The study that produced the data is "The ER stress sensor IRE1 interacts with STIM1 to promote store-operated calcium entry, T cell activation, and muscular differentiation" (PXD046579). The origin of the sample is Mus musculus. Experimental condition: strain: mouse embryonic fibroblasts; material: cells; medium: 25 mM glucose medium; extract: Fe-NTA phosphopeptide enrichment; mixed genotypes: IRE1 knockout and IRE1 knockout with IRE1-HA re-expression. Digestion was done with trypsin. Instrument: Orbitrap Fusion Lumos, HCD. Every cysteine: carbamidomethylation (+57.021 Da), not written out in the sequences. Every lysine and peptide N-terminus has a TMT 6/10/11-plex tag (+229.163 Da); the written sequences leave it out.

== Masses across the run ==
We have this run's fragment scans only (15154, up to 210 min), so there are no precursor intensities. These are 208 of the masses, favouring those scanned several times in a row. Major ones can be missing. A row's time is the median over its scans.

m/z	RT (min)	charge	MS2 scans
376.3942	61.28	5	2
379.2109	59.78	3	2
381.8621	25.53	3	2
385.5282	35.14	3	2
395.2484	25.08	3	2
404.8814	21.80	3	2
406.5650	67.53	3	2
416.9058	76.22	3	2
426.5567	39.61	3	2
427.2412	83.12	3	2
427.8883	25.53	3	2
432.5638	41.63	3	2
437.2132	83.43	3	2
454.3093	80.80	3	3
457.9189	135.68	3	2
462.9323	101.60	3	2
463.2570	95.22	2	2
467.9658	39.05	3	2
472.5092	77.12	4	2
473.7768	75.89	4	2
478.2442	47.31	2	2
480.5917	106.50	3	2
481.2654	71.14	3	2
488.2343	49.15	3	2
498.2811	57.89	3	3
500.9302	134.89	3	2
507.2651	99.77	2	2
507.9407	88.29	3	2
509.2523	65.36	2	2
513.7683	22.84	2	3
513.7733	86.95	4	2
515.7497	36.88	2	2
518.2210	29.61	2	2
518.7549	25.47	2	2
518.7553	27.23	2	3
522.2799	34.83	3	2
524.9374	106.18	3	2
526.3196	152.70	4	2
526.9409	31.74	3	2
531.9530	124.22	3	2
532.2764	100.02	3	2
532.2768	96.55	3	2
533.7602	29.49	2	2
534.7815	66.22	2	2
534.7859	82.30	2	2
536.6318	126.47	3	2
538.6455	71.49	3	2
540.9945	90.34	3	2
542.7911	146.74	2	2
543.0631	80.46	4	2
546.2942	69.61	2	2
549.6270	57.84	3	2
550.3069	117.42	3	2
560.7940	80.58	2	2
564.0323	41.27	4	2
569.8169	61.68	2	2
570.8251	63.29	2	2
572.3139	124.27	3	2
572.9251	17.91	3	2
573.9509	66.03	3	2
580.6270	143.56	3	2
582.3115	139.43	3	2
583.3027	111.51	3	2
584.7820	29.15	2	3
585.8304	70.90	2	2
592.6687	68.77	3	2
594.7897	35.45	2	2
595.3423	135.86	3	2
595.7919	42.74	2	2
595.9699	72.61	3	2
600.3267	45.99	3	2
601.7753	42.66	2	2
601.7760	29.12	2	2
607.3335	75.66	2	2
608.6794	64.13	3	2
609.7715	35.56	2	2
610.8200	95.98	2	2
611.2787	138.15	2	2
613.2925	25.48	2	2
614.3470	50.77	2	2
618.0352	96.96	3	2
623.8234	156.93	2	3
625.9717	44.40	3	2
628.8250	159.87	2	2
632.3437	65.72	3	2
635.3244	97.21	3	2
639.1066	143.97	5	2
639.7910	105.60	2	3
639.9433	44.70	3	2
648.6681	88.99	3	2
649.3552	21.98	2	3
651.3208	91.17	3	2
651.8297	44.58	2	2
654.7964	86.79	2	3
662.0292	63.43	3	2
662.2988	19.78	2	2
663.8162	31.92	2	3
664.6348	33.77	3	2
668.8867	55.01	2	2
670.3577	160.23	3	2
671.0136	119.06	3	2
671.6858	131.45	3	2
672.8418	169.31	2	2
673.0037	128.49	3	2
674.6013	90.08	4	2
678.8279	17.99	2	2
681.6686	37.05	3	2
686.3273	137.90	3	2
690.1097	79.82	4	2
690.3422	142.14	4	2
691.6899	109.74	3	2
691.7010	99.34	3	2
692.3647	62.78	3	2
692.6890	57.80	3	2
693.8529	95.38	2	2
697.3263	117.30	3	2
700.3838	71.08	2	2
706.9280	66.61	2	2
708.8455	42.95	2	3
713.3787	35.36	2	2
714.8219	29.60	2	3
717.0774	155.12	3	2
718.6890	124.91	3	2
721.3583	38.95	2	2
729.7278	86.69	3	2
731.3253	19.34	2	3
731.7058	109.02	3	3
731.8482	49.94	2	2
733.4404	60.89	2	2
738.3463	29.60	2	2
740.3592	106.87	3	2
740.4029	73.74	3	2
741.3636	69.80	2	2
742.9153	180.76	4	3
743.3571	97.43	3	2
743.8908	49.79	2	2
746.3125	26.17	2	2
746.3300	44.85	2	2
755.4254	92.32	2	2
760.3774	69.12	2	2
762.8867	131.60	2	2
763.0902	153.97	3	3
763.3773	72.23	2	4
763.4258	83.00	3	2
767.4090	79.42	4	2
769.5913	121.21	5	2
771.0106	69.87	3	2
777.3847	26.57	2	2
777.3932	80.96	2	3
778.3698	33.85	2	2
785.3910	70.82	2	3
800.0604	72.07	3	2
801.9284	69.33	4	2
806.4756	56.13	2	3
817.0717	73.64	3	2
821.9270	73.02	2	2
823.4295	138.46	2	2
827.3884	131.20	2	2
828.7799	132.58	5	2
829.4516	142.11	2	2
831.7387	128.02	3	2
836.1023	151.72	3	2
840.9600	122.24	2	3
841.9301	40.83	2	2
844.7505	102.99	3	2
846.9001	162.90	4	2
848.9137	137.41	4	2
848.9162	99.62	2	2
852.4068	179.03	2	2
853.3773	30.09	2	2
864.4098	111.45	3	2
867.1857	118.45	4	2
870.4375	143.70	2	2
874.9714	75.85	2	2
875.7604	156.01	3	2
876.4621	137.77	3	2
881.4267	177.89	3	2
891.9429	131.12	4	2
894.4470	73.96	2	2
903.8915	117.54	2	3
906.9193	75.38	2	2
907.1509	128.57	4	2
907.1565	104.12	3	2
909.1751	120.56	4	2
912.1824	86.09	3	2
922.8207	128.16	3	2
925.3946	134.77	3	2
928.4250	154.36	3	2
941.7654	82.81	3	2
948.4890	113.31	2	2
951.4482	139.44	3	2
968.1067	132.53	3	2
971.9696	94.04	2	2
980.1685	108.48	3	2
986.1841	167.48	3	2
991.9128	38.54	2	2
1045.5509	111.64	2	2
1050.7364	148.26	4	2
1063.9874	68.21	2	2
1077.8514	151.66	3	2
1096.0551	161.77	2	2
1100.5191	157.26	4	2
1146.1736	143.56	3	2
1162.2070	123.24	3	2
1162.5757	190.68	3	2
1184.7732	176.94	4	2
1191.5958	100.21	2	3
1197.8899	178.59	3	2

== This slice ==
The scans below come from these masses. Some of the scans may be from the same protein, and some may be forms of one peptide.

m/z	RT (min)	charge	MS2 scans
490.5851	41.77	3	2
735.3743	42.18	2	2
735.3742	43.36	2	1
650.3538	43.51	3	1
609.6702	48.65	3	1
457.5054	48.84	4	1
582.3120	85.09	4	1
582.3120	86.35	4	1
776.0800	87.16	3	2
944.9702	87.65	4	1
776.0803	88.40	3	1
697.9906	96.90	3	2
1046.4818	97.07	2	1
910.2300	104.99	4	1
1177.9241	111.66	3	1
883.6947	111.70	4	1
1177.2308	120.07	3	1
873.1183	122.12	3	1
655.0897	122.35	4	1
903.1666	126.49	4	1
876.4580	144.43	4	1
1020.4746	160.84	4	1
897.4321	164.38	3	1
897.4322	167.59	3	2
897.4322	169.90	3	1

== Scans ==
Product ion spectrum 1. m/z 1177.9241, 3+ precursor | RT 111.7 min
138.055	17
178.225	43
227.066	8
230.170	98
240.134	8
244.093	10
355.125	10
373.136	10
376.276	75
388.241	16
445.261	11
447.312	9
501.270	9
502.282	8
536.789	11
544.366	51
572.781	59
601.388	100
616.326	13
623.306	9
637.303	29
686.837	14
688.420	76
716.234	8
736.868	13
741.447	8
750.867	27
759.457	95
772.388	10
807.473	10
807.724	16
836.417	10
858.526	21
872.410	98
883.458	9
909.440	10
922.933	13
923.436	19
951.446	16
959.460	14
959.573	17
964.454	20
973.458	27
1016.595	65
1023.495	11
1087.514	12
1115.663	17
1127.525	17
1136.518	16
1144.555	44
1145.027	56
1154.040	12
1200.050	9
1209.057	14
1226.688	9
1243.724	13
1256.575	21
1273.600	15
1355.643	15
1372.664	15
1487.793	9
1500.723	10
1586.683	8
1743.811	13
Call: GTGGNQREDEVQAGDTTVEDQVGTVASGPAK
Assignment confidence: secure, 99%
Peak identities: [(376.28, "y1"), (447.31, "y2"), (544.37, "y3"), (601.39, "y4"), (688.42, "y5"), (759.46, "y6"), (858.53, "y7"), (959.57, "y8"), (1016.60, "y9"), (1115.66, "y10"), (1243.72, "y11"), (1487.79, "y13"), (388.24, "b2"), (445.26, "b3"), (502.28, "b4"), (616.33, "b5"), (1144.56, "b9"), (572.78, "b9²⁺"), (1273.60, "b10"), (637.30, "b10²⁺"), (1372.66, "b11"), (686.84, "b11²⁺"), (1500.72, "b12"), (750.87, "b12²⁺"), (1743.81, "b15"), (872.41, "b15²⁺"), (922.93, "b16²⁺"), (973.46, "b17²⁺"), (1087.51, "b19²⁺"), (1145.03, "b20²⁺"), (1209.06, "b21²⁺"), (741.45, "y6-H2O"), (1226.69, "y11-NH3"), (883.46, "b7-NH3"), (1127.53, "b9-NH3"), (1256.58, "b10-NH3"), (1355.64, "b11-NH3"), (964.45, "b17-H2O²⁺"), (1136.52, "b20-NH3²⁺"), (1200.05, "b21-H2O²⁺"), (244.09, "int DQ"), (355.13, "int EDQ-H2O"), (373.14, "int EDQ"), (230.17, "whole tag"), (923.44, "b16²⁺+i")]

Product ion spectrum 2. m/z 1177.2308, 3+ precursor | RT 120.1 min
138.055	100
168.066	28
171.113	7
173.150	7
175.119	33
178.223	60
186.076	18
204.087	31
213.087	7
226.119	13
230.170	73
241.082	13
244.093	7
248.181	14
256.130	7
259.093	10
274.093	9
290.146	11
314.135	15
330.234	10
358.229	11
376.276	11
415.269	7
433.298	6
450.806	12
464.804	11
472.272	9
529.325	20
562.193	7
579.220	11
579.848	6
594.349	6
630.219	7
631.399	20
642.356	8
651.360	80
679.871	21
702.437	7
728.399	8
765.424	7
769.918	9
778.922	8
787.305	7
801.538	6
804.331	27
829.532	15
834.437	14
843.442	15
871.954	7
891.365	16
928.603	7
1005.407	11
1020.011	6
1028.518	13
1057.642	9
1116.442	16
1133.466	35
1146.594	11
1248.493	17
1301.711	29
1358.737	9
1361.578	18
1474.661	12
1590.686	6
Call: QNKVEEDGPTEGPTDILDQNSPQCEDR
Assignment confidence: secure, 99%
Peak identities: [(175.12, "y1"), (290.15, "y2"), (579.22, "y4"), (804.33, "y6"), (891.37, "y7"), (1005.41, "y8"), (1133.47, "y9"), (1248.49, "y10"), (1361.58, "y11"), (1474.66, "y12"), (358.23, "b1"), (472.27, "b2"), (829.53, "b3"), (415.27, "b3²⁺"), (928.60, "b4"), (464.80, "b4²⁺"), (1057.64, "b5"), (529.33, "b5²⁺"), (1301.71, "b7"), (651.36, "b7²⁺"), (1358.74, "b8"), (679.87, "b8²⁺"), (728.40, "b9²⁺"), (778.92, "b10²⁺"), (843.44, "b11²⁺"), (871.95, "b12²⁺"), (1028.52, "b15²⁺"), (562.19, "y4-NH3"), (787.31, "y6-NH3"), (1116.44, "y9-NH3"), (642.36, "b7-H2O²⁺"), (769.92, "b10-H2O²⁺"), (834.44, "b11-H2O²⁺"), (1020.01, "b15-NH3²⁺"), (330.23, "a1"), (801.54, "a3"), (226.12, "int PQ"), (241.08, "int EE-H2O"), (244.09, "int DQ"), (256.13, "int GPT"), (259.09, "int EE"), (314.14, "int PTD"), (630.22, "int PQCED"), (230.17, "whole tag")]

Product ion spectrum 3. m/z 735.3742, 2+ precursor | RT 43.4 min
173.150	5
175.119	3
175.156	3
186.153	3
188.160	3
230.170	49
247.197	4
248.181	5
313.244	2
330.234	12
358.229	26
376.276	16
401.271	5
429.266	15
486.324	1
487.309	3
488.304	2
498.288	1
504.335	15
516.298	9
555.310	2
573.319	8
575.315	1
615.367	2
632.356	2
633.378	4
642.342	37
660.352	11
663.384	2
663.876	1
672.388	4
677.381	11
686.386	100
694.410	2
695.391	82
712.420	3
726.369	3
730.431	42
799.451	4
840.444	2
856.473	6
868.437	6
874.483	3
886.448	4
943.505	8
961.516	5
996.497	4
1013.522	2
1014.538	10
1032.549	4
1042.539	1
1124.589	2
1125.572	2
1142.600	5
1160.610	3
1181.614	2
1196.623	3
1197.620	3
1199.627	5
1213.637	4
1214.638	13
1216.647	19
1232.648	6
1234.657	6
Call: QASGS[+79.9663]PEQK
Assignment confidence: secure, 99%
Peak identities: [(376.28, "y1"), (504.34, "y2"), (633.38, "y3"), (730.43, "y4"), (358.23, "b1"), (429.27, "b2"), (516.30, "b3"), (573.32, "b4"), (486.32, "y2-H2O"), (487.31, "y2-NH3"), (615.37, "y3-H2O"), (712.42, "y4-H2O"), (799.45, "y5-H3PO4"), (856.47, "y6-H3PO4"), (943.51, "y7-H3PO4"), (1014.54, "y8-H3PO4"), (498.29, "b3-H2O"), (555.31, "b4-H2O"), (642.34, "b5-H3PO4"), (868.44, "b7-H3PO4"), (996.50, "b8-H3PO4"), (330.23, "a1"), (401.27, "a2"), (488.30, "a3"), (686.39, "parent-H3PO4²⁺"), (726.37, "parent-H2O²⁺"), (230.17, "whole tag")]

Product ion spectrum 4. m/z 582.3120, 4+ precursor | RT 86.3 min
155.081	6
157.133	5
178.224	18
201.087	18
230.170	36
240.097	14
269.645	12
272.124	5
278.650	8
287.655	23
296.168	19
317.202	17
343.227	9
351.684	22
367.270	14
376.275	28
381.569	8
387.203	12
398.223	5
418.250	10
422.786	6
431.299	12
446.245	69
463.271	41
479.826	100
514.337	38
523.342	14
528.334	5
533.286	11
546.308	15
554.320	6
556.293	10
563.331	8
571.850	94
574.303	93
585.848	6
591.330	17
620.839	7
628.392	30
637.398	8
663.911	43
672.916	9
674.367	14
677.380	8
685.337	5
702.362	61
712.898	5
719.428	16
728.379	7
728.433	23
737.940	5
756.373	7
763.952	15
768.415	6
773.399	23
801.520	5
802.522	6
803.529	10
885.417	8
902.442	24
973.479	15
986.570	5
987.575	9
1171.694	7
Call: SEQQAEALDS[+79.9663]PQKK
Assignment confidence: secure, 99%
Peak identities: [(376.28, "y1"), (367.27, "y2²⁺"), (431.30, "y3²⁺"), (479.83, "y4²⁺"), (563.33, "y5²⁺"), (620.84, "y6²⁺"), (677.38, "y7²⁺"), (712.90, "y8²⁺"), (317.20, "b1"), (446.25, "b2"), (574.30, "b3"), (702.36, "b4"), (773.40, "b5"), (902.44, "b6"), (973.48, "b7"), (422.79, "y3-NH3²⁺"), (514.34, "y5-H3PO4²⁺"), (554.32, "y5-H2O²⁺"), (571.85, "y6-H3PO4²⁺"), (628.39, "y7-H3PO4²⁺"), (663.91, "y8-H3PO4²⁺"), (728.43, "y9-H3PO4²⁺"), (768.42, "y9-H2O²⁺"), (763.95, "y10-H3PO4²⁺"), (556.29, "b3-H2O"), (685.34, "b4-NH3"), (756.37, "b5-NH3"), (885.42, "b6-NH3"), (418.25, "a2"), (546.31, "a3"), (674.37, "a4"), (201.09, "int AE"), (272.12, "int AEA"), (230.17, "whole tag")]

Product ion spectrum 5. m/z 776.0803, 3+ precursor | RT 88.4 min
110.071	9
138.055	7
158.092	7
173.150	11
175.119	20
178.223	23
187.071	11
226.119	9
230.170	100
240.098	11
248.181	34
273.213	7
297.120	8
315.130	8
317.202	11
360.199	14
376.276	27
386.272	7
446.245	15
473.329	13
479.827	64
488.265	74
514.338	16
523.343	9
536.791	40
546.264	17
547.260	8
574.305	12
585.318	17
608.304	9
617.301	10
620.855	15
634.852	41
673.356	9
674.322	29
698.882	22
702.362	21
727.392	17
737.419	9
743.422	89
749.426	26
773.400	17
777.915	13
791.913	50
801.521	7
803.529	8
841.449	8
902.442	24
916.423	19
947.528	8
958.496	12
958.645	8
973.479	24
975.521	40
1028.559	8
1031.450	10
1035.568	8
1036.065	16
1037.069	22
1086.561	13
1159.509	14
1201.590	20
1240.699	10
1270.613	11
Same neutral mass as scan 4, at another charge, but 2 min later. The peaks in common include that scan's b2, b3, b4, b5, b6, b7, y1 and y4²⁺.
Call: SEQQAEALDS[+79.9663]PQKK
Assignment confidence: secure, 99%
Peak identities: [(376.28, "y1"), (958.65, "y4"), (479.83, "y4²⁺"), (317.20, "b1"), (446.25, "b2"), (574.31, "b3"), (702.36, "b4"), (773.40, "b5"), (902.44, "b6"), (973.48, "b7"), (1086.56, "b8"), (1201.59, "b9"), (514.34, "y5-H3PO4²⁺"), (1270.61, "b10-H3PO4"), (743.42, "parent-H3PO4³⁺"), (230.17, "whole tag")]

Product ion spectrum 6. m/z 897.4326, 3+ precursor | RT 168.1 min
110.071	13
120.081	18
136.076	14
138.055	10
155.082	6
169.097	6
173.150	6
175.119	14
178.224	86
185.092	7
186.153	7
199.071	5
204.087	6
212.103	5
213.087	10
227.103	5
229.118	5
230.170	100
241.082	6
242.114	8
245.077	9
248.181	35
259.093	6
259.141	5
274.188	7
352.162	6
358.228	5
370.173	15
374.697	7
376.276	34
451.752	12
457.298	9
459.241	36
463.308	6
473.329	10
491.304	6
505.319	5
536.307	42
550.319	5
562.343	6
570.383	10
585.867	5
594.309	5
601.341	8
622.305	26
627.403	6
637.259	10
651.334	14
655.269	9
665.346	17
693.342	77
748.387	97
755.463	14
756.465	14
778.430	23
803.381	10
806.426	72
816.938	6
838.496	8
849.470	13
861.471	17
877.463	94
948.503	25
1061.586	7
Call: GGDYALAPGS[+79.9663]QTSDLSLPDCK
Assignment confidence: uncertain, 55%
Close rivals: GGDYALAPGSQT[+79.9663]SDLSLPDCK (outside chance, 20%); GGDYALAPGSQTS[+79.9663]DLSLPDCK (outside chance, 20%)
Localization is not certain.
Peak identities, assuming the first: [(376.28, "y1"), (536.31, "y2"), (651.33, "y3"), (748.39, "y4"), (374.70, "y4²⁺"), (861.47, "y5"), (948.50, "y6"), (1061.59, "y7"), (459.24, "b3"), (622.31, "b4"), (693.34, "b5"), (806.43, "b6"), (877.46, "b7"), (594.31, "a4"), (665.35, "a5"), (778.43, "a6"), (849.47, "a7"), (155.08, "int PG"), (169.10, "int AP"), (185.09, "int PD-CO"), (213.09, "int PD"), (229.12, "int DL"), (136.08, "Y immonium"), (230.17, "whole tag")]

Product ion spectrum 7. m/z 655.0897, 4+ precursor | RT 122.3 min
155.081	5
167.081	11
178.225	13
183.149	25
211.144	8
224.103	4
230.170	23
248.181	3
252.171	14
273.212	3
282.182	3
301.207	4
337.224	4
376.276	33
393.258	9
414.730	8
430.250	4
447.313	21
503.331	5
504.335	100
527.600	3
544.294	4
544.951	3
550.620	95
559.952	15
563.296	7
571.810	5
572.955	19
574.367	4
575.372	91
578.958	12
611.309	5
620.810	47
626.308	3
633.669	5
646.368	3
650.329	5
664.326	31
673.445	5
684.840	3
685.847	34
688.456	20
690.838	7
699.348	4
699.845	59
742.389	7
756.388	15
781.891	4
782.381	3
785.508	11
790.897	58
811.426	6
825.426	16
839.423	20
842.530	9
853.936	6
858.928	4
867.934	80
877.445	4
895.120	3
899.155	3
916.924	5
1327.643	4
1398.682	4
Call: AENQRPAEDSALS[+79.9663]PGPLAGAK
Assignment confidence: secure, 99%
Peak identities: [(376.28, "y1"), (447.31, "y2"), (504.34, "y3"), (575.37, "y4"), (688.46, "y5"), (785.51, "y6"), (393.26, "y6²⁺"), (842.53, "y7"), (301.21, "b1"), (430.25, "b2"), (544.29, "b3"), (414.73, "b5²⁺"), (563.30, "b8²⁺"), (620.81, "b9²⁺"), (1327.64, "b10"), (664.33, "b10²⁺"), (1398.68, "b11"), (699.85, "b11²⁺"), (756.39, "b12²⁺"), (916.92, "b15²⁺"), (811.43, "b5-NH3"), (690.84, "b11-H2O²⁺"), (790.90, "b13-H3PO4²⁺"), (839.42, "b14-H3PO4²⁺"), (867.93, "b15-H3PO4²⁺"), (273.21, "a1"), (155.08, "int PG"), (183.15, "int PL-CO"), (211.14, "int PL"), (282.18, "int PLA"), (230.17, "whole tag")]

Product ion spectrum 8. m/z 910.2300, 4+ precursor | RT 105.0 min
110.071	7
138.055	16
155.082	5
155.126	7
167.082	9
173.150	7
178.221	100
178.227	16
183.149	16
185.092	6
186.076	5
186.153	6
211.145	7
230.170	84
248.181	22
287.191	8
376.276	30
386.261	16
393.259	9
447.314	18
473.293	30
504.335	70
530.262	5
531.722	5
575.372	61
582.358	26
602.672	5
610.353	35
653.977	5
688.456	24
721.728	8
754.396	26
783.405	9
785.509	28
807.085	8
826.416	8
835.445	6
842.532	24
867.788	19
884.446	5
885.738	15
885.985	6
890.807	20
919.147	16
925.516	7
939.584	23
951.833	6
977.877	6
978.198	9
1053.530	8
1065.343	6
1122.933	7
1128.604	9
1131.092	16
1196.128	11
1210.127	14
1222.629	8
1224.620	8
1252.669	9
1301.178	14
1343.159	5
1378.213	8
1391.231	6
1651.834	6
Relative to scan 7, the neutral mass is about 1020.56 Da heavier. Recurring here: that scan's y1, y2, y3, y4, y5, y6, y6²⁺ and y7. Moved by the same mass, divided by the ion's charge: scan 7's b9²⁺ to 1131.09 (b17²⁺ here), b11²⁺ to 1210.13 (b19²⁺ here).
Call: GVSHPGEKAENQRPAEDSALS[+79.9663]PGPLAGAK
Assignment confidence: probable, 95%
Peak identities: [(376.28, "y1"), (447.31, "y2"), (504.34, "y3"), (575.37, "y4"), (688.46, "y5"), (785.51, "y6"), (393.26, "y6²⁺"), (842.53, "y7"), (939.58, "y8"), (287.19, "b1"), (386.26, "b2"), (473.29, "b3"), (610.35, "b4"), (1131.09, "b17²⁺"), (754.40, "b17³⁺"), (783.41, "b18³⁺"), (1210.13, "b19²⁺"), (807.09, "b19³⁺"), (1301.18, "b21-H3PO4²⁺"), (1378.21, "b23-H3PO4²⁺"), (582.36, "a4"), (885.74, "parent-H3PO4⁴⁺"), (155.08, "int PG"), (183.15, "int PL-CO"), (211.15, "int PL"), (110.07, "H immonium"), (230.17, "whole tag"), (885.99, "parent-H3PO4⁴⁺+i")]

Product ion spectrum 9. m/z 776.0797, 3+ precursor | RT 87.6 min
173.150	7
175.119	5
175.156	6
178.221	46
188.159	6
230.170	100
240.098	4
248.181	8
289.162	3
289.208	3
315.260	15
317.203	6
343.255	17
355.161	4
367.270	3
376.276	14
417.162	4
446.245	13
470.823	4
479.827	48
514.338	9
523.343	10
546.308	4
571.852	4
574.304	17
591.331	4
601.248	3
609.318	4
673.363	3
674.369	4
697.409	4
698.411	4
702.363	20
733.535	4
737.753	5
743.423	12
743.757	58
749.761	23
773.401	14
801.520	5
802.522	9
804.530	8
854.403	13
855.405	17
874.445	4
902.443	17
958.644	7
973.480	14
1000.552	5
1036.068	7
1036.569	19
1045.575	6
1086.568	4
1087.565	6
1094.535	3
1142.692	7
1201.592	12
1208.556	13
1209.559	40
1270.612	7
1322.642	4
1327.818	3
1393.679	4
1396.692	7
The same neutral mass as scan 4, at another charge. Shared peaks include that scan's b3, b4, b5, b6, b7, y1, y2²⁺ and y4²⁺.
Call: SEQQAEALDS[+79.9663]PQKK
Assignment confidence: secure, 99%
Peak identities: [(376.28, "y1"), (733.54, "y2"), (367.27, "y2²⁺"), (958.64, "y4"), (479.83, "y4²⁺"), (317.20, "b1"), (446.25, "b2"), (574.30, "b3"), (702.36, "b4"), (773.40, "b5"), (902.44, "b6"), (973.48, "b7"), (1086.57, "b8"), (1201.59, "b9"), (514.34, "y5-H3PO4²⁺"), (1142.69, "y6-H3PO4"), (571.85, "y6-H3PO4²⁺"), (1270.61, "b10-H3PO4"), (289.21, "a1"), (546.31, "a3"), (674.37, "a4"), (874.45, "a6"), (743.42, "parent-H3PO4³⁺"), (230.17, "whole tag"), (1087.57, "b8+i")]

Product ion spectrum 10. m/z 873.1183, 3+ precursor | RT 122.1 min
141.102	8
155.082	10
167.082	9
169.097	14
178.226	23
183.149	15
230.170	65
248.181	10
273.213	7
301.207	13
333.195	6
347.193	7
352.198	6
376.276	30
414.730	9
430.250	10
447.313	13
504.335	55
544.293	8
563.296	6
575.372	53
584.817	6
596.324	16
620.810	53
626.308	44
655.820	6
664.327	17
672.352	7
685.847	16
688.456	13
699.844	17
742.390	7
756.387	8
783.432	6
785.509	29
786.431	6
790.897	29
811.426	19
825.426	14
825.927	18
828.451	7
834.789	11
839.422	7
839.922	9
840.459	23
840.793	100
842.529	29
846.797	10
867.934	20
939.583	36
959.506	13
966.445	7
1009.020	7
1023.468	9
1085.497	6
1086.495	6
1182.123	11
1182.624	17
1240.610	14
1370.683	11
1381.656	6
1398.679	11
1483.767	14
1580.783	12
The same neutral mass as scan 7, in a different charge state and at about the same time. Recurring here: scan 7's b12²⁺, y1, y2, y3, y4, y5, y6 and y7.
Call: AENQRPAEDSALS[+79.9663]PGPLAGAK
Assignment confidence: secure, 99%
Peak identities: [(376.28, "y1"), (447.31, "y2"), (504.34, "y3"), (575.37, "y4"), (688.46, "y5"), (785.51, "y6"), (842.53, "y7"), (939.58, "y8"), (301.21, "b1"), (430.25, "b2"), (544.29, "b3"), (672.35, "b4"), (828.45, "b5"), (414.73, "b5²⁺"), (563.30, "b8²⁺"), (1240.61, "b9"), (620.81, "b9²⁺"), (664.33, "b10²⁺"), (1398.68, "b11"), (699.84, "b11²⁺"), (756.39, "b12²⁺"), (811.43, "b5-NH3"), (1381.66, "b11-NH3"), (1580.78, "b13-H3PO4"), (790.90, "b13-H3PO4²⁺"), (839.42, "b14-H3PO4²⁺"), (867.93, "b15-H3PO4²⁺"), (273.21, "a1"), (1370.68, "a11"), (840.46, "parent-H3PO4³⁺"), (141.10, "int PA-CO"), (155.08, "int PG"), (169.10, "int PA"), (230.17, "whole tag"), (839.92, "b14-H3PO4²⁺+i")]

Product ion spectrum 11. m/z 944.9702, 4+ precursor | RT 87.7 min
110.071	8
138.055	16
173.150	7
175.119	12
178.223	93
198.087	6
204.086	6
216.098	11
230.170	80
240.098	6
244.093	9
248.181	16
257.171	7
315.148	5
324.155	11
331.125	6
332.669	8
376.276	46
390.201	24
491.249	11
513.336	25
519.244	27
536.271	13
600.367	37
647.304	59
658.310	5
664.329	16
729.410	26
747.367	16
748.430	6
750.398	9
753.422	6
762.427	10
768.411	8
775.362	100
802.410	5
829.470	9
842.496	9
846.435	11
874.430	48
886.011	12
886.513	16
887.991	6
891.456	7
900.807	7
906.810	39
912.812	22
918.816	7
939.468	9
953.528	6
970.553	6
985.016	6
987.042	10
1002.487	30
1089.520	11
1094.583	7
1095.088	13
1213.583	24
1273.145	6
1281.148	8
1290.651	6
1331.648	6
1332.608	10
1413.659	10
Call: CEQQVQSQDQENTSDLKNSEQIESHK
Assignment confidence: secure, 99%
Peak identities: [(376.28, "y1"), (513.34, "y2"), (257.17, "y2²⁺"), (600.37, "y3"), (729.41, "y4"), (842.50, "y5"), (970.55, "y6"), (829.47, "y10²⁺"), (886.01, "y11²⁺"), (987.04, "y13²⁺"), (1094.58, "y15²⁺"), (390.20, "b1"), (519.24, "b2"), (647.30, "b3"), (775.36, "b4"), (874.43, "b5"), (1002.49, "b6"), (1089.52, "b7"), (1332.61, "b9"), (953.53, "y6-NH3"), (491.25, "a2"), (747.37, "a4"), (846.44, "a5"), (198.09, "int QS-H2O"), (216.10, "int QS"), (244.09, "int QD"), (331.13, "int SQD"), (110.07, "H immonium"), (230.17, "whole tag"), (886.51, "y11²⁺+i"), (1095.09, "y15²⁺+i")]

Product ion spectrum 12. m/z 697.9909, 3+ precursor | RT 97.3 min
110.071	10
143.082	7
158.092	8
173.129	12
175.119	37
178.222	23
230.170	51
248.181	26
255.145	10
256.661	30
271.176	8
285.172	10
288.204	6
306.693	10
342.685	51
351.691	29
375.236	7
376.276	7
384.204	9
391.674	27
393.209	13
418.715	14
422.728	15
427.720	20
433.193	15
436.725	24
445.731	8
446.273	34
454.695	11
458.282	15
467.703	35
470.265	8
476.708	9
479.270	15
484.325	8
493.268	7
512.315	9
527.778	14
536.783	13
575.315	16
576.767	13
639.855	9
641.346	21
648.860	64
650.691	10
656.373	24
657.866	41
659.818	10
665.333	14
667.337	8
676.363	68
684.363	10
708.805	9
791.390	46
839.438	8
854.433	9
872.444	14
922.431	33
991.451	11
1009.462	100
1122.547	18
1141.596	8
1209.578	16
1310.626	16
Call: RGS[+79.9663]GDTSISMDTEASIR
Assignment confidence: secure, 99%
Peak identities: [(175.12, "y1"), (288.20, "y2"), (375.24, "y3"), (446.27, "y4"), (575.32, "y5"), (676.36, "y6"), (791.39, "y7"), (922.43, "y8"), (1009.46, "y9"), (1122.55, "y10"), (1209.58, "y11"), (1310.63, "y12"), (391.67, "b5²⁺"), (708.81, "b11²⁺"), (158.09, "y1-NH3"), (271.18, "y2-NH3"), (991.45, "y9-H2O"), (512.32, "b3-H3PO4"), (256.66, "b3-H3PO4²⁺"), (285.17, "b4-H3PO4²⁺"), (684.36, "b5-H3PO4"), (342.69, "b5-H3PO4²⁺"), (393.21, "b6-H3PO4²⁺"), (433.19, "b6-H2O²⁺"), (872.44, "b7-H3PO4"), (436.73, "b7-H3PO4²⁺"), (476.71, "b7-H2O²⁺"), (493.27, "b8-H3PO4²⁺"), (536.78, "b9-H3PO4²⁺"), (576.77, "b9-H2O²⁺"), (659.82, "b11-H3PO4²⁺"), (665.33, "parent-H3PO4³⁺"), (230.17, "whole tag")]

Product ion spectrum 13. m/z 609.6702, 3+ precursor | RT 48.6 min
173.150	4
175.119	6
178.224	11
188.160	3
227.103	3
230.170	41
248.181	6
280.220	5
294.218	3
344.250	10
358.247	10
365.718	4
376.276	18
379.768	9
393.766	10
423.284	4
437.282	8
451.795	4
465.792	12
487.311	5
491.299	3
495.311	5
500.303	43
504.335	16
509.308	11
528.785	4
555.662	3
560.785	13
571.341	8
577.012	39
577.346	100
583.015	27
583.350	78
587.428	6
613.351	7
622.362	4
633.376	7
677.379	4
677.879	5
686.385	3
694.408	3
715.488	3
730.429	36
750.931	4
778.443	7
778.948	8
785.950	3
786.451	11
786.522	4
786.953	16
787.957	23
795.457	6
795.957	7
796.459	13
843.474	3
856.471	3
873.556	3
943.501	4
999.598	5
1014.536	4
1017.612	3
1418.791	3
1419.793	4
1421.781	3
Relative to scan 3, the neutral mass is about 357.25 Da heavier. Shared peaks include that scan's y1, y2, y3 and y4. Shifted by that mass: scan 3's b1 to 715.49 (b2 here), b2 to 786.52 (b3 here), b3 to 873.56 (b4 here).
Call: KQASGS[+79.9663]PEQK
Assignment confidence: secure, 99%
Peak identities: [(376.28, "y1"), (504.34, "y2"), (633.38, "y3"), (730.43, "y4"), (365.72, "y4²⁺"), (587.43, "b1"), (294.22, "b1²⁺"), (715.49, "b2"), (358.25, "b2²⁺"), (786.52, "b3"), (393.77, "b3²⁺"), (873.56, "b4"), (437.28, "b4²⁺"), (465.79, "b5²⁺"), (487.31, "y2-NH3"), (856.47, "y6-H3PO4"), (943.50, "y7-H3PO4"), (1014.54, "y8-H3PO4"), (999.60, "b6-H3PO4"), (500.30, "b6-H3PO4²⁺"), (613.35, "b8-H3PO4²⁺"), (677.38, "b9-H3PO4²⁺"), (577.01, "parent-H3PO4³⁺"), (230.17, "whole tag"), (677.88, "b9-H3PO4²⁺+i")]

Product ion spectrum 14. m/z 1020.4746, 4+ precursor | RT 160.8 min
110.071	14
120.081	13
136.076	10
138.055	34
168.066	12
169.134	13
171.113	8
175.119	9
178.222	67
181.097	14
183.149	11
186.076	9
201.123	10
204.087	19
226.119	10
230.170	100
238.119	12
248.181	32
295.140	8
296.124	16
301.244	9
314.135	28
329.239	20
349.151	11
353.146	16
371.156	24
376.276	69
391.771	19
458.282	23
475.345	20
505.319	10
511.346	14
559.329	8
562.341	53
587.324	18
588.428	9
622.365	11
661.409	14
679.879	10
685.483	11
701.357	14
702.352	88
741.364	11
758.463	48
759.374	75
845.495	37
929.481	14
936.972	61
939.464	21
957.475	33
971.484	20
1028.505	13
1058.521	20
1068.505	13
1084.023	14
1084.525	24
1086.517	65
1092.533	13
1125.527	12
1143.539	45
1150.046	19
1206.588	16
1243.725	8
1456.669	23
Call: VEEDGPTEGPTDILDQNS[+79.9663]PQCEDREISPVGEK
Assignment confidence: secure, 99%
Peak identities: [(376.28, "y1"), (505.32, "y2"), (562.34, "y3"), (661.41, "y4"), (758.46, "y5"), (845.50, "y6"), (1243.73, "y9"), (622.37, "y9²⁺"), (679.88, "y10²⁺"), (936.97, "y14²⁺"), (329.24, "b1"), (458.28, "b2"), (587.32, "b3"), (702.35, "b4"), (759.37, "b5"), (957.48, "b7"), (1086.52, "b8"), (1143.54, "b9"), (1456.67, "b12"), (971.48, "y15-H3PO4²⁺"), (1028.51, "y16-H3PO4²⁺"), (1092.53, "y17-H3PO4²⁺"), (1150.05, "y18-H3PO4²⁺"), (1206.59, "y19-H3PO4²⁺"), (741.36, "b5-H2O"), (939.46, "b7-H2O"), (1068.51, "b8-H2O"), (1125.53, "b9-H2O"), (301.24, "a1"), (559.33, "a3"), (929.48, "a7"), (1058.52, "a8"), (201.12, "int IS"), (226.12, "int PQ"), (296.12, "int PTD-H2O"), (314.14, "int PTD"), (371.16, "int DGPT"), (230.17, "whole tag")]

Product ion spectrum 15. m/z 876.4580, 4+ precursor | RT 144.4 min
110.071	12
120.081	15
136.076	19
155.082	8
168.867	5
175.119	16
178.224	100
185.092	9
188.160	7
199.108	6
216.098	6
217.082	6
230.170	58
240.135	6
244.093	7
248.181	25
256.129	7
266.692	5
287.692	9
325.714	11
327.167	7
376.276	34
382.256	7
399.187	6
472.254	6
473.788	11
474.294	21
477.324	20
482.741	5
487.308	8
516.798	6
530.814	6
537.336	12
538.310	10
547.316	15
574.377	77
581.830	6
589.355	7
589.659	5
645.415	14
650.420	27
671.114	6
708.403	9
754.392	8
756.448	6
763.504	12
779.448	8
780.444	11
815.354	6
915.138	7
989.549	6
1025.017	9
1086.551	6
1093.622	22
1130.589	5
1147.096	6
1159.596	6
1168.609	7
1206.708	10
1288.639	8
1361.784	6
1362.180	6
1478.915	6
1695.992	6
Call: HGIILNSEIATNGETSDTVNDVGYQAPTK
Assignment confidence: probable, 90%
Peak identities: [(376.28, "y1"), (477.32, "y2"), (574.38, "y3"), (287.69, "y3²⁺"), (645.42, "y4"), (537.34, "b3"), (650.42, "b4"), (325.71, "b4²⁺"), (763.50, "b5"), (382.26, "b5²⁺"), (1093.62, "b8"), (547.32, "b8²⁺"), (1206.71, "b9"), (756.45, "y5-NH3"), (473.79, "b7-H2O²⁺"), (538.31, "b8-H2O²⁺"), (199.11, "int PT"), (216.10, "int TN"), (217.08, "int SE"), (110.07, "H immonium"), (136.08, "Y immonium"), (230.17, "whole tag")]

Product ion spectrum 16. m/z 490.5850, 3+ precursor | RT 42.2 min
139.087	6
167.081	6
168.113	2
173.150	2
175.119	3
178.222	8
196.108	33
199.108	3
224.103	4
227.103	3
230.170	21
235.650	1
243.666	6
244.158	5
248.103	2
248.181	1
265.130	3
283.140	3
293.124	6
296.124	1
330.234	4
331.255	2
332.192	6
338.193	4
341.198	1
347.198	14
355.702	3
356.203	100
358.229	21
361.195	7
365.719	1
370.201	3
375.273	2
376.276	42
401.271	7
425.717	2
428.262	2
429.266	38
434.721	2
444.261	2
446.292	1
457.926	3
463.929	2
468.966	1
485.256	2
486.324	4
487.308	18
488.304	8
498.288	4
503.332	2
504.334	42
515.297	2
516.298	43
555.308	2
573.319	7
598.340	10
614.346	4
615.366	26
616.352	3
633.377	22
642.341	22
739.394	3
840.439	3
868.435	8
The same neutral mass as scan 3, in a different charge state. Recurring here: that scan's b1, b2, b3, b4, y1, y2 and y3.
Call: QASGS[+79.9663]PEQK
Assignment confidence: secure, 99%
Peak identities: [(376.28, "y1"), (504.33, "y2"), (633.38, "y3"), (365.72, "y4²⁺"), (358.23, "b1"), (429.27, "b2"), (516.30, "b3"), (573.32, "b4"), (486.32, "y2-H2O"), (487.31, "y2-NH3"), (244.16, "y2-NH3²⁺"), (615.37, "y3-H2O"), (616.35, "y3-NH3"), (498.29, "b3-H2O"), (555.31, "b4-H2O"), (642.34, "b5-H3PO4"), (739.39, "b6-H3PO4"), (868.44, "b7-H3PO4"), (330.23, "a1"), (401.27, "a2"), (488.30, "a3"), (457.93, "parent-H3PO4³⁺"), (199.11, "int PE-CO"), (227.10, "int PE"), (230.17, "whole tag")]

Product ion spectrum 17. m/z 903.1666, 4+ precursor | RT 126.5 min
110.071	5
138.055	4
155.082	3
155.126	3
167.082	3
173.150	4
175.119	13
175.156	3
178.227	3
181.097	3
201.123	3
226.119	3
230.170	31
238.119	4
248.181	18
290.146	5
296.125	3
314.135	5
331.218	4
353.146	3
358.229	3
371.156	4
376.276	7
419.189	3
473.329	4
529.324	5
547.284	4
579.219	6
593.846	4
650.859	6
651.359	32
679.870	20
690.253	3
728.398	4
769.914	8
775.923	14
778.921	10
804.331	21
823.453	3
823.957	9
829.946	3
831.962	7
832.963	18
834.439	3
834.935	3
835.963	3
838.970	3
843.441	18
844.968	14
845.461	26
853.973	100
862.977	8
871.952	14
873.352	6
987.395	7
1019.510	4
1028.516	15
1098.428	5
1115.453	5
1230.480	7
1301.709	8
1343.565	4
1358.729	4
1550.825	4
Against scan 2, this peptide measures about 79.97 Da heavier. Recurring here: that scan's b10²⁺, b11²⁺, b12²⁺, b15²⁺, y1, y2, y4 and y6.
Call: QNKVEEDGPTEGPTDILDQNS[+79.9663]PQCEDR
Assignment confidence: secure, 99%
Peak identities: [(175.12, "y1"), (290.15, "y2"), (419.19, "y3"), (579.22, "y4"), (804.33, "y6"), (358.23, "b1"), (529.32, "b5²⁺"), (593.85, "b6²⁺"), (1301.71, "b7"), (651.36, "b7²⁺"), (1358.73, "b8"), (679.87, "b8²⁺"), (728.40, "b9²⁺"), (778.92, "b10²⁺"), (843.44, "b11²⁺"), (871.95, "b12²⁺"), (1028.52, "b15²⁺"), (690.25, "y5-NH3"), (873.35, "y7-H3PO4"), (987.40, "y8-H3PO4"), (1115.45, "y9-H3PO4"), (1230.48, "y10-H3PO4"), (1343.57, "y11-H3PO4"), (769.91, "b10-H2O²⁺"), (834.44, "b11-H2O²⁺"), (834.94, "b11-NH3²⁺"), (1019.51, "b15-H2O²⁺"), (155.08, "int GP"), (226.12, "int PQ"), (296.13, "int PTD-H2O"), (314.14, "int PTD"), (371.16, "int DGPT"), (230.17, "whole tag")]

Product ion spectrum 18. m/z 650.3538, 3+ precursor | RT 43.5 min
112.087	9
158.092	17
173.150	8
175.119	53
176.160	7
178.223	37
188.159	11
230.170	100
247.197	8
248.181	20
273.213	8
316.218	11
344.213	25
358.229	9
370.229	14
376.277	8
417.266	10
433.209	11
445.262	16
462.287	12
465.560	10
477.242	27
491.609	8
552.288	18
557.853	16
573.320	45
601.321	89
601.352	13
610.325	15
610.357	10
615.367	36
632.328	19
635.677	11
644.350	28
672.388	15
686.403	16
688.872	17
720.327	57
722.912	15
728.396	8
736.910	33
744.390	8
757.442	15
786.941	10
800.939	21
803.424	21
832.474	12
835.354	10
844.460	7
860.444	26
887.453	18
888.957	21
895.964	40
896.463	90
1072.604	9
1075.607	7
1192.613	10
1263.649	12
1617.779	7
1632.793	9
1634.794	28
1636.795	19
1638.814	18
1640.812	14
Call: NTQIAKDNEQSSR
Assignment confidence: secure, 99%
Peak identities: [(175.12, "y1"), (477.24, "y4"), (720.33, "y6"), (835.35, "y7"), (1192.61, "y8"), (1263.65, "y9"), (632.33, "y9²⁺"), (688.87, "y10²⁺"), (803.42, "y12²⁺"), (344.21, "b1"), (445.26, "b2"), (573.32, "b3"), (686.40, "b4"), (757.44, "b5"), (557.85, "b6²⁺"), (615.37, "b7²⁺"), (672.39, "b8²⁺"), (736.91, "b9²⁺"), (800.94, "b10²⁺"), (844.46, "b11²⁺"), (158.09, "y1-NH3"), (744.39, "y11-NH3²⁺"), (728.40, "b9-NH3²⁺"), (316.22, "a1"), (417.27, "a2"), (644.35, "parent-H2O³⁺"), (112.09, "R-NH3 immonium"), (230.17, "whole tag")]

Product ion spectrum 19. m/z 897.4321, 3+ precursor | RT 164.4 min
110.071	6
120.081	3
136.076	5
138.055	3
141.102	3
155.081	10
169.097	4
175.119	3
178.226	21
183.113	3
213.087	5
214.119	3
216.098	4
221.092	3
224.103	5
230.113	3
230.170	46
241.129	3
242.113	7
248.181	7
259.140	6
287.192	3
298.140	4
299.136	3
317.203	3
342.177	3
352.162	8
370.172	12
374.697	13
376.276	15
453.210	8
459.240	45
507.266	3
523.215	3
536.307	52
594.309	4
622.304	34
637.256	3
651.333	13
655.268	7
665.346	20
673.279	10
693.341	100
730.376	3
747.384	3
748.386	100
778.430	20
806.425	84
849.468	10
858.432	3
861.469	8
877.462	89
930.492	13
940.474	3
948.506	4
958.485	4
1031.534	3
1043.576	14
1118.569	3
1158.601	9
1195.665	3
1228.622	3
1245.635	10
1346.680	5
Call: GGDYALAPGSQTSDLS[+79.9663]LPDCK
Assignment confidence: secure, 98%
Peak identities: [(376.28, "y1"), (536.31, "y2"), (651.33, "y3"), (748.39, "y4"), (374.70, "y4²⁺"), (861.47, "y5"), (287.19, "b1"), (459.24, "b3"), (622.30, "b4"), (693.34, "b5"), (806.43, "b6"), (877.46, "b7"), (1031.53, "b9"), (1118.57, "b10"), (730.38, "y4-H2O"), (930.49, "y6-H3PO4"), (1043.58, "y7-H3PO4"), (1158.60, "y8-H3PO4"), (1245.64, "y9-H3PO4"), (1346.68, "y10-H3PO4"), (858.43, "y14-H3PO4²⁺"), (1228.62, "b11-H2O"), (594.31, "a4"), (665.35, "a5"), (778.43, "a6"), (849.47, "a7"), (141.10, "int AP-CO"), (155.08, "int PG"), (169.10, "int AP"), (213.09, "int PD"), (216.10, "int SQ"), (224.10, "int PGS-H2O"), (230.11, "int QT"), (242.11, "int PGS"), (370.17, "int PGSQ"), (136.08, "Y immonium"), (230.17, "whole tag")]

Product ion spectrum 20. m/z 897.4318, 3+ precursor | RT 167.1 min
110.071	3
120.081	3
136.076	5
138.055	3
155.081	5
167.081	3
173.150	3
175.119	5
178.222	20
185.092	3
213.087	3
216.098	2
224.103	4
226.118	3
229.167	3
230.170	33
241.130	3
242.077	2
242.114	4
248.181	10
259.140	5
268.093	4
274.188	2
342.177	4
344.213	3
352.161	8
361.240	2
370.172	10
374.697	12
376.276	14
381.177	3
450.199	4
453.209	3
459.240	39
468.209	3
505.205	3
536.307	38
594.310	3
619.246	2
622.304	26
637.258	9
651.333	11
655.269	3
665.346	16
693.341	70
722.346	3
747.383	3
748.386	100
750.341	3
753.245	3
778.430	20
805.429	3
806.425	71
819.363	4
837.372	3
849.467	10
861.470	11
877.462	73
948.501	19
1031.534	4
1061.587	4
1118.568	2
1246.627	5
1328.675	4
Same precursor as scan 19, but 3 min later. A modification may sit on another residue here, which would move the fragments between the two sites. The peaks in common include that scan's b9, b10, y1, y2, y3, y4, y4²⁺ and y5.
Call: GGDYALAPGSQTS[+79.9663]DLSLPDCK
Assignment confidence: uncertain, 55%
Close rivals: GGDYALAPGSQT[+79.9663]SDLSLPDCK (uncertain, 40%)
Localization is not certain.
Peak identities, assuming the first: [(376.28, "y1"), (536.31, "y2"), (651.33, "y3"), (748.39, "y4"), (374.70, "y4²⁺"), (861.47, "y5"), (948.50, "y6"), (1061.59, "y7"), (344.21, "b2"), (459.24, "b3"), (622.30, "b4"), (693.34, "b5"), (806.43, "b6"), (877.46, "b7"), (1031.53, "b9"), (1118.57, "b10"), (1246.63, "b11"), (594.31, "a4"), (665.35, "a5"), (778.43, "a6"), (849.47, "a7"), (155.08, "int PG"), (185.09, "int PD-CO"), (213.09, "int PD"), (216.10, "int SQ"), (224.10, "int PGS-H2O"), (226.12, "int APG"), (242.11, "int PGS"), (370.17, "int PGSQ"), (136.08, "Y immonium"), (230.17, "whole tag")]

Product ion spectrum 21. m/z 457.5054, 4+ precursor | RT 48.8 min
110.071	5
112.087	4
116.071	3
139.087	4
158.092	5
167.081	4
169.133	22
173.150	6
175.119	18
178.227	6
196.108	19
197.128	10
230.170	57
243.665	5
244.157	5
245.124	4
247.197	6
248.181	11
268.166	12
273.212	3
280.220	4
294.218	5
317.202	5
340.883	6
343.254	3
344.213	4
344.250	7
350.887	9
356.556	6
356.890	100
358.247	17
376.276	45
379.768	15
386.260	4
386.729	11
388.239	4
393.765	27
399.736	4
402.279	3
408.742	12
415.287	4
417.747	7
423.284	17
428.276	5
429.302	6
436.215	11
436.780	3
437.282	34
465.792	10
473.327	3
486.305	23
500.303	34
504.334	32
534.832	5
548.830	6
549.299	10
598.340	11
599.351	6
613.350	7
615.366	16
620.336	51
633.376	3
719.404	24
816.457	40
Same neutral mass as scan 13, in a different charge state and at about the same time. The peaks in common include scan 13's b1²⁺, b2²⁺, b3²⁺, b4²⁺, b5²⁺, y1, y2 and y3.
Call: KQASGS[+79.9663]PEQK
Assignment confidence: probable, 95%
Peak identities: [(376.28, "y1"), (504.33, "y2"), (633.38, "y3"), (294.22, "b1²⁺"), (358.25, "b2²⁺"), (393.77, "b3²⁺"), (437.28, "b4²⁺"), (465.79, "b5²⁺"), (244.16, "y2-NH3²⁺"), (615.37, "y3-H2O"), (428.28, "b4-H2O²⁺"), (500.30, "b6-H3PO4²⁺"), (548.83, "b7-H3PO4²⁺"), (613.35, "b8-H3PO4²⁺"), (230.17, "whole tag")]

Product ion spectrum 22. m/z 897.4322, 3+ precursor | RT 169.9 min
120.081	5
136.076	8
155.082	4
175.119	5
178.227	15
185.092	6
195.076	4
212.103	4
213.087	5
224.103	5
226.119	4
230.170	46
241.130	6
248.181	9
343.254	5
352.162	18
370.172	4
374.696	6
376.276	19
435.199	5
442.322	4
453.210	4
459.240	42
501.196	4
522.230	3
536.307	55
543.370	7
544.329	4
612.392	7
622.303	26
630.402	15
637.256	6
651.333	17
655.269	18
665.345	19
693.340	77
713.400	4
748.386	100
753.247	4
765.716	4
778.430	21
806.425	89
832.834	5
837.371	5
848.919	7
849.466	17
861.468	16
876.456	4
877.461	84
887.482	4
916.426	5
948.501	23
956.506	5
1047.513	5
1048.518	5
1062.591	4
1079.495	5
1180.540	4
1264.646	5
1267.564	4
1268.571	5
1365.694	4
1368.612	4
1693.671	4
The same precursor as scan 19, but 6 min later. A modification may sit on another residue here, which would move the fragments between the two sites. Recurring here: scan 19's b6, b7, y1, y2, y3, y4, y4²⁺ and y5.
Call: GGDYALAPGS[+79.9663]QTSDLSLPDCK
Assignment confidence: uncertain, 55%
Close rivals: GGDYALAPGSQTS[+79.9663]DLSLPDCK (outside chance, 25%); GGDYALAPGSQT[+79.9663]SDLSLPDCK (outside chance, 20%)
Localization is not certain.
Peak identities, assuming the first: [(376.28, "y1"), (536.31, "y2"), (651.33, "y3"), (748.39, "y4"), (374.70, "y4²⁺"), (861.47, "y5"), (948.50, "y6"), (459.24, "b3"), (622.30, "b4"), (693.34, "b5"), (806.43, "b6"), (877.46, "b7"), (956.51, "b8-H2O"), (665.35, "a5"), (778.43, "a6"), (849.47, "a7"), (155.08, "int PG"), (185.09, "int PD-CO"), (213.09, "int PD"), (226.12, "int APG"), (136.08, "Y immonium"), (230.17, "whole tag")]

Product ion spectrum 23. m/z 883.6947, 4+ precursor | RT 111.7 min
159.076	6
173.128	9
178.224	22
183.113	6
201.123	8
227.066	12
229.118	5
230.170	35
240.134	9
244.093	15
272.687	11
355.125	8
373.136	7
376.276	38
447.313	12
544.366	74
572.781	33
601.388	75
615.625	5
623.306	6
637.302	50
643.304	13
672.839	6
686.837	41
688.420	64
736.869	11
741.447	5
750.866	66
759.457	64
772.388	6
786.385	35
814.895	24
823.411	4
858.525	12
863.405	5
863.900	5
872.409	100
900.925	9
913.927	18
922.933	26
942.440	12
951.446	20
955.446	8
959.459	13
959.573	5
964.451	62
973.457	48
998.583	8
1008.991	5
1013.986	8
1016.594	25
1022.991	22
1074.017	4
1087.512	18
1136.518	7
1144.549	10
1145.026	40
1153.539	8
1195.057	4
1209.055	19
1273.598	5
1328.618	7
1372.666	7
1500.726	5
Same neutral mass as scan 1, at another charge and at about the same time. Recurring here: that scan's y2, y3, y4, y5, y6, y7, y8 and y9.
Call: GTGGNQREDEVQAGDTTVEDQVGTVASGPAK
Assignment confidence: secure, 99%
Peak identities: [(376.28, "y1"), (447.31, "y2"), (544.37, "y3"), (272.69, "y3²⁺"), (601.39, "y4"), (688.42, "y5"), (759.46, "y6"), (858.53, "y7"), (959.57, "y8"), (1016.59, "y9"), (1144.55, "b9"), (572.78, "b9²⁺"), (1273.60, "b10"), (637.30, "b10²⁺"), (1372.67, "b11"), (686.84, "b11²⁺"), (1500.73, "b12"), (750.87, "b12²⁺"), (786.39, "b13²⁺"), (814.90, "b14²⁺"), (872.41, "b15²⁺"), (922.93, "b16²⁺"), (973.46, "b17²⁺"), (1022.99, "b18²⁺"), (1087.51, "b19²⁺"), (1145.03, "b20²⁺"), (1209.06, "b21²⁺"), (741.45, "y6-H2O"), (998.58, "y9-H2O"), (863.41, "b15-H2O²⁺"), (863.90, "b15-NH3²⁺"), (913.93, "b16-H2O²⁺"), (964.45, "b17-H2O²⁺"), (1013.99, "b18-H2O²⁺"), (1136.52, "b20-NH3²⁺"), (1328.62, "b24-H2O²⁺"), (159.08, "int TG"), (173.13, "int TV-CO"), (183.11, "int TV-H2O"), (201.12, "int TV"), (229.12, "int EV"), (244.09, "int DQ"), (355.13, "int EDQ-H2O"), (373.14, "int EDQ"), (230.17, "whole tag")]

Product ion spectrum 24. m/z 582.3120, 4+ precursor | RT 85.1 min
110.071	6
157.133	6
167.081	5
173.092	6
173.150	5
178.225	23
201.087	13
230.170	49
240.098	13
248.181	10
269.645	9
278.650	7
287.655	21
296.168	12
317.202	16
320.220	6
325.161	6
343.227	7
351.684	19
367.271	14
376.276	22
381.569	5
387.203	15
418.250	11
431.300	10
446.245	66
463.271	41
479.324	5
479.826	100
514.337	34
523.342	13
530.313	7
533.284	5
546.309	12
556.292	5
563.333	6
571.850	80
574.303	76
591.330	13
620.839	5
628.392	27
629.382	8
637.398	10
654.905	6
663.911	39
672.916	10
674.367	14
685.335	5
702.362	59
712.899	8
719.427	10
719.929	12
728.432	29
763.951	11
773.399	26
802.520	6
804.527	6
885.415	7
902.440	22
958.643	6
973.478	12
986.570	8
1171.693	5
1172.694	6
Same precursor as scan 4. Recurring here: scan 4's b6, b7, y1, y2²⁺, y3²⁺, y4²⁺, y6²⁺ and y8²⁺.
Call: SEQQAEALDS[+79.9663]PQKK
Assignment confidence: secure, 99%
Peak identities: [(376.28, "y1"), (367.27, "y2²⁺"), (431.30, "y3²⁺"), (958.64, "y4"), (479.83, "y4²⁺"), (320.22, "y4³⁺"), (620.84, "y6²⁺"), (712.90, "y8²⁺"), (317.20, "b1"), (446.25, "b2"), (574.30, "b3"), (702.36, "b4"), (773.40, "b5"), (902.44, "b6"), (973.48, "b7"), (514.34, "y5-H3PO4²⁺"), (571.85, "y6-H3PO4²⁺"), (628.39, "y7-H3PO4²⁺"), (663.91, "y8-H3PO4²⁺"), (728.43, "y9-H3PO4²⁺"), (763.95, "y10-H3PO4²⁺"), (556.29, "b3-H2O"), (685.34, "b4-NH3"), (885.42, "b6-NH3"), (418.25, "a2"), (546.31, "a3"), (674.37, "a4"), (173.09, "int AE-CO"), (201.09, "int AE"), (230.17, "whole tag")]

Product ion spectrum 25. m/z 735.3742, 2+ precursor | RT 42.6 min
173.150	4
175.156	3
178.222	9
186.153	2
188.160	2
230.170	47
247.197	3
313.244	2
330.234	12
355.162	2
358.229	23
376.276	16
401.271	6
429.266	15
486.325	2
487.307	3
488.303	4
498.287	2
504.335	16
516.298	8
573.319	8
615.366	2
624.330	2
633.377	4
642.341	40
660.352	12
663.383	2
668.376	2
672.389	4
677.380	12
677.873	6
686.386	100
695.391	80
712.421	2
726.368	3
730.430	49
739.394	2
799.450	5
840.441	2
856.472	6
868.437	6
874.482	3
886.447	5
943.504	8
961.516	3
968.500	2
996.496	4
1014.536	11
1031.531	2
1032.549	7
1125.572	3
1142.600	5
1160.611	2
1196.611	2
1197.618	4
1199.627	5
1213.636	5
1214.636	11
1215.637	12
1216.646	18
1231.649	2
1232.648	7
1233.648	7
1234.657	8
Same precursor as scan 3. The peaks in common include that scan's b1, b2, b3, b4, y1, y2, y3 and y4.
Call: QASGS[+79.9663]PEQK
Assignment confidence: secure, 99%
Peak identities: [(376.28, "y1"), (504.34, "y2"), (633.38, "y3"), (730.43, "y4"), (358.23, "b1"), (429.27, "b2"), (516.30, "b3"), (573.32, "b4"), (486.33, "y2-H2O"), (487.31, "y2-NH3"), (615.37, "y3-H2O"), (712.42, "y4-H2O"), (799.45, "y5-H3PO4"), (856.47, "y6-H3PO4"), (943.50, "y7-H3PO4"), (1014.54, "y8-H3PO4"), (498.29, "b3-H2O"), (642.34, "b5-H3PO4"), (739.39, "b6-H3PO4"), (868.44, "b7-H3PO4"), (996.50, "b8-H3PO4"), (330.23, "a1"), (401.27, "a2"), (488.30, "a3"), (686.39, "parent-H3PO4²⁺"), (726.37, "parent-H2O²⁺"), (355.16, "int PEQ"), (230.17, "whole tag")]

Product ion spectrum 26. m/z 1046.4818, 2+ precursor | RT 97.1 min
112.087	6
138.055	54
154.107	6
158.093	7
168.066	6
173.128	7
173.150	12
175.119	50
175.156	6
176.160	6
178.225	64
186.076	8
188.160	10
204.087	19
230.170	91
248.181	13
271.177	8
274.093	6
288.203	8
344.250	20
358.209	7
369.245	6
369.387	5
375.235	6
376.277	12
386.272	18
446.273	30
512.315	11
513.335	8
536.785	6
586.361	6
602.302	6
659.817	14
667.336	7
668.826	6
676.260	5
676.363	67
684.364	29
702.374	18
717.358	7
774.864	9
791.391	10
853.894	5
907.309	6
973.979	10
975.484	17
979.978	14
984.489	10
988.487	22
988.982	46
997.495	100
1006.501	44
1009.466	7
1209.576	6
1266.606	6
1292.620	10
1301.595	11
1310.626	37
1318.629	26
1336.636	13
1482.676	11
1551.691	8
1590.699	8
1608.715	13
Same neutral mass as scan 12, in a different charge state and at about the same time. Recurring here: that scan's y2, y3, y4, y6, y7, y9, y11 and y12.
Call: RGS[+79.9663]GDTSISMDTEASIR
Assignment confidence: secure, 98%
Peak identities: [(175.12, "y1"), (288.20, "y2"), (375.24, "y3"), (446.27, "y4"), (676.36, "y6"), (791.39, "y7"), (1009.47, "y9"), (1209.58, "y11"), (1310.63, "y12"), (1482.68, "y14"), (386.27, "b1"), (158.09, "y1-NH3"), (271.18, "y2-NH3"), (358.21, "y3-NH3"), (1292.62, "y12-H2O"), (1551.69, "y15-H3PO4"), (1608.72, "y16-H3PO4"), (512.32, "b3-H3PO4"), (684.36, "b5-H3PO4"), (536.79, "b9-H3PO4²⁺"), (602.30, "b10-H3PO4²⁺"), (1318.63, "b11-H3PO4"), (659.82, "b11-H3PO4²⁺"), (774.86, "b13-H3PO4²⁺"), (853.89, "b15-H3PO4²⁺"), (997.50, "parent-H3PO4²⁺"), (112.09, "R-NH3 immonium"), (230.17, "whole tag")]

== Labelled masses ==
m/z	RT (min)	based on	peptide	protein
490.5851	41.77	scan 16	QASGS[+79.9663]PEQK	Lrrfip1
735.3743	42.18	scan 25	QASGS[+79.9663]PEQK	Lrrfip1
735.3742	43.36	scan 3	QASGS[+79.9663]PEQK	Lrrfip1
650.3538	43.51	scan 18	NTQIAKDNEQSSR	H2-K1
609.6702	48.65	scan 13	KQASGS[+79.9663]PEQK	Lrrfip1
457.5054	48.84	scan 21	KQASGS[+79.9663]PEQK	Lrrfip1
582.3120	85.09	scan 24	SEQQAEALDS[+79.9663]PQKK	Lrrfip1
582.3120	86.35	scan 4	SEQQAEALDS[+79.9663]PQKK	Lrrfip1
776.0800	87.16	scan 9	SEQQAEALDS[+79.9663]PQKK	Lrrfip1
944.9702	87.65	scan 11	CEQQVQSQDQENTSDLKNSEQIESHK	Lrrfip1
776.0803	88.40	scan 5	SEQQAEALDS[+79.9663]PQKK	Lrrfip1
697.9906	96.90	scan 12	RGS[+79.9663]GDTSISMDTEASIR	Lrrfip1
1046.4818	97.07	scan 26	RGS[+79.9663]GDTSISMDTEASIR	Lrrfip1
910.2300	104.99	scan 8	GVSHPGEKAENQRPAEDSALS[+79.9663]PGPLAGAK	Lrrfip1
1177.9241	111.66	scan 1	GTGGNQREDEVQAGDTTVEDQVGTVASGPAK	Lrrfip1
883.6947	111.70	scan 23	GTGGNQREDEVQAGDTTVEDQVGTVASGPAK	Lrrfip1
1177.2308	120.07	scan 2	QNKVEEDGPTEGPTDILDQNSPQCEDR	Lrrfip1
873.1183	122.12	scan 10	AENQRPAEDSALS[+79.9663]PGPLAGAK	Lrrfip1
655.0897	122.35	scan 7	AENQRPAEDSALS[+79.9663]PGPLAGAK	Lrrfip1
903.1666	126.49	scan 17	QNKVEEDGPTEGPTDILDQNS[+79.9663]PQCEDR	Lrrfip1
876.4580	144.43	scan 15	HGIILNSEIATNGETSDTVNDVGYQAPTK	Lrrfip1
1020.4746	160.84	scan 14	VEEDGPTEGPTDILDQNS[+79.9663]PQCEDREISPVGEK	Lrrfip1
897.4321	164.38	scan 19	GGDYALAPGSQTSDLS[+79.9663]LPDCK	H2-K1
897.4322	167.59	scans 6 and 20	GGDYALAPGS[+79.9663]QTSDLSLPDCK (site uncertain)	H2-K1
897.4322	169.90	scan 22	GGDYALAPGS[+79.9663]QTSDLSLPDCK (site uncertain)	H2-K1

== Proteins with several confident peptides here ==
- Scans 1, 2, 3, 4, 5, 7, 8, 9, 10, 11, 12, 13, 14, 15, 16, 17, 21, 23, 24, 25 and 26: 11 peptides of Leucine-rich repeat flightless-interacting protein 1 (Lrrfip1, Q3UZ39). These scans cover residues 86-102, 195-223, 282-336, 402-432, 538-551, 600-609 and 629-663 of its 729 residues.
- Scans 6, 18, 19, 20 and 22: 2 peptides of H-2 class I histocompatibility antigen, K-Q alpha chain (H2-K1, P14428). These scans cover residues 44-56 and 298-318 of its 328 residues.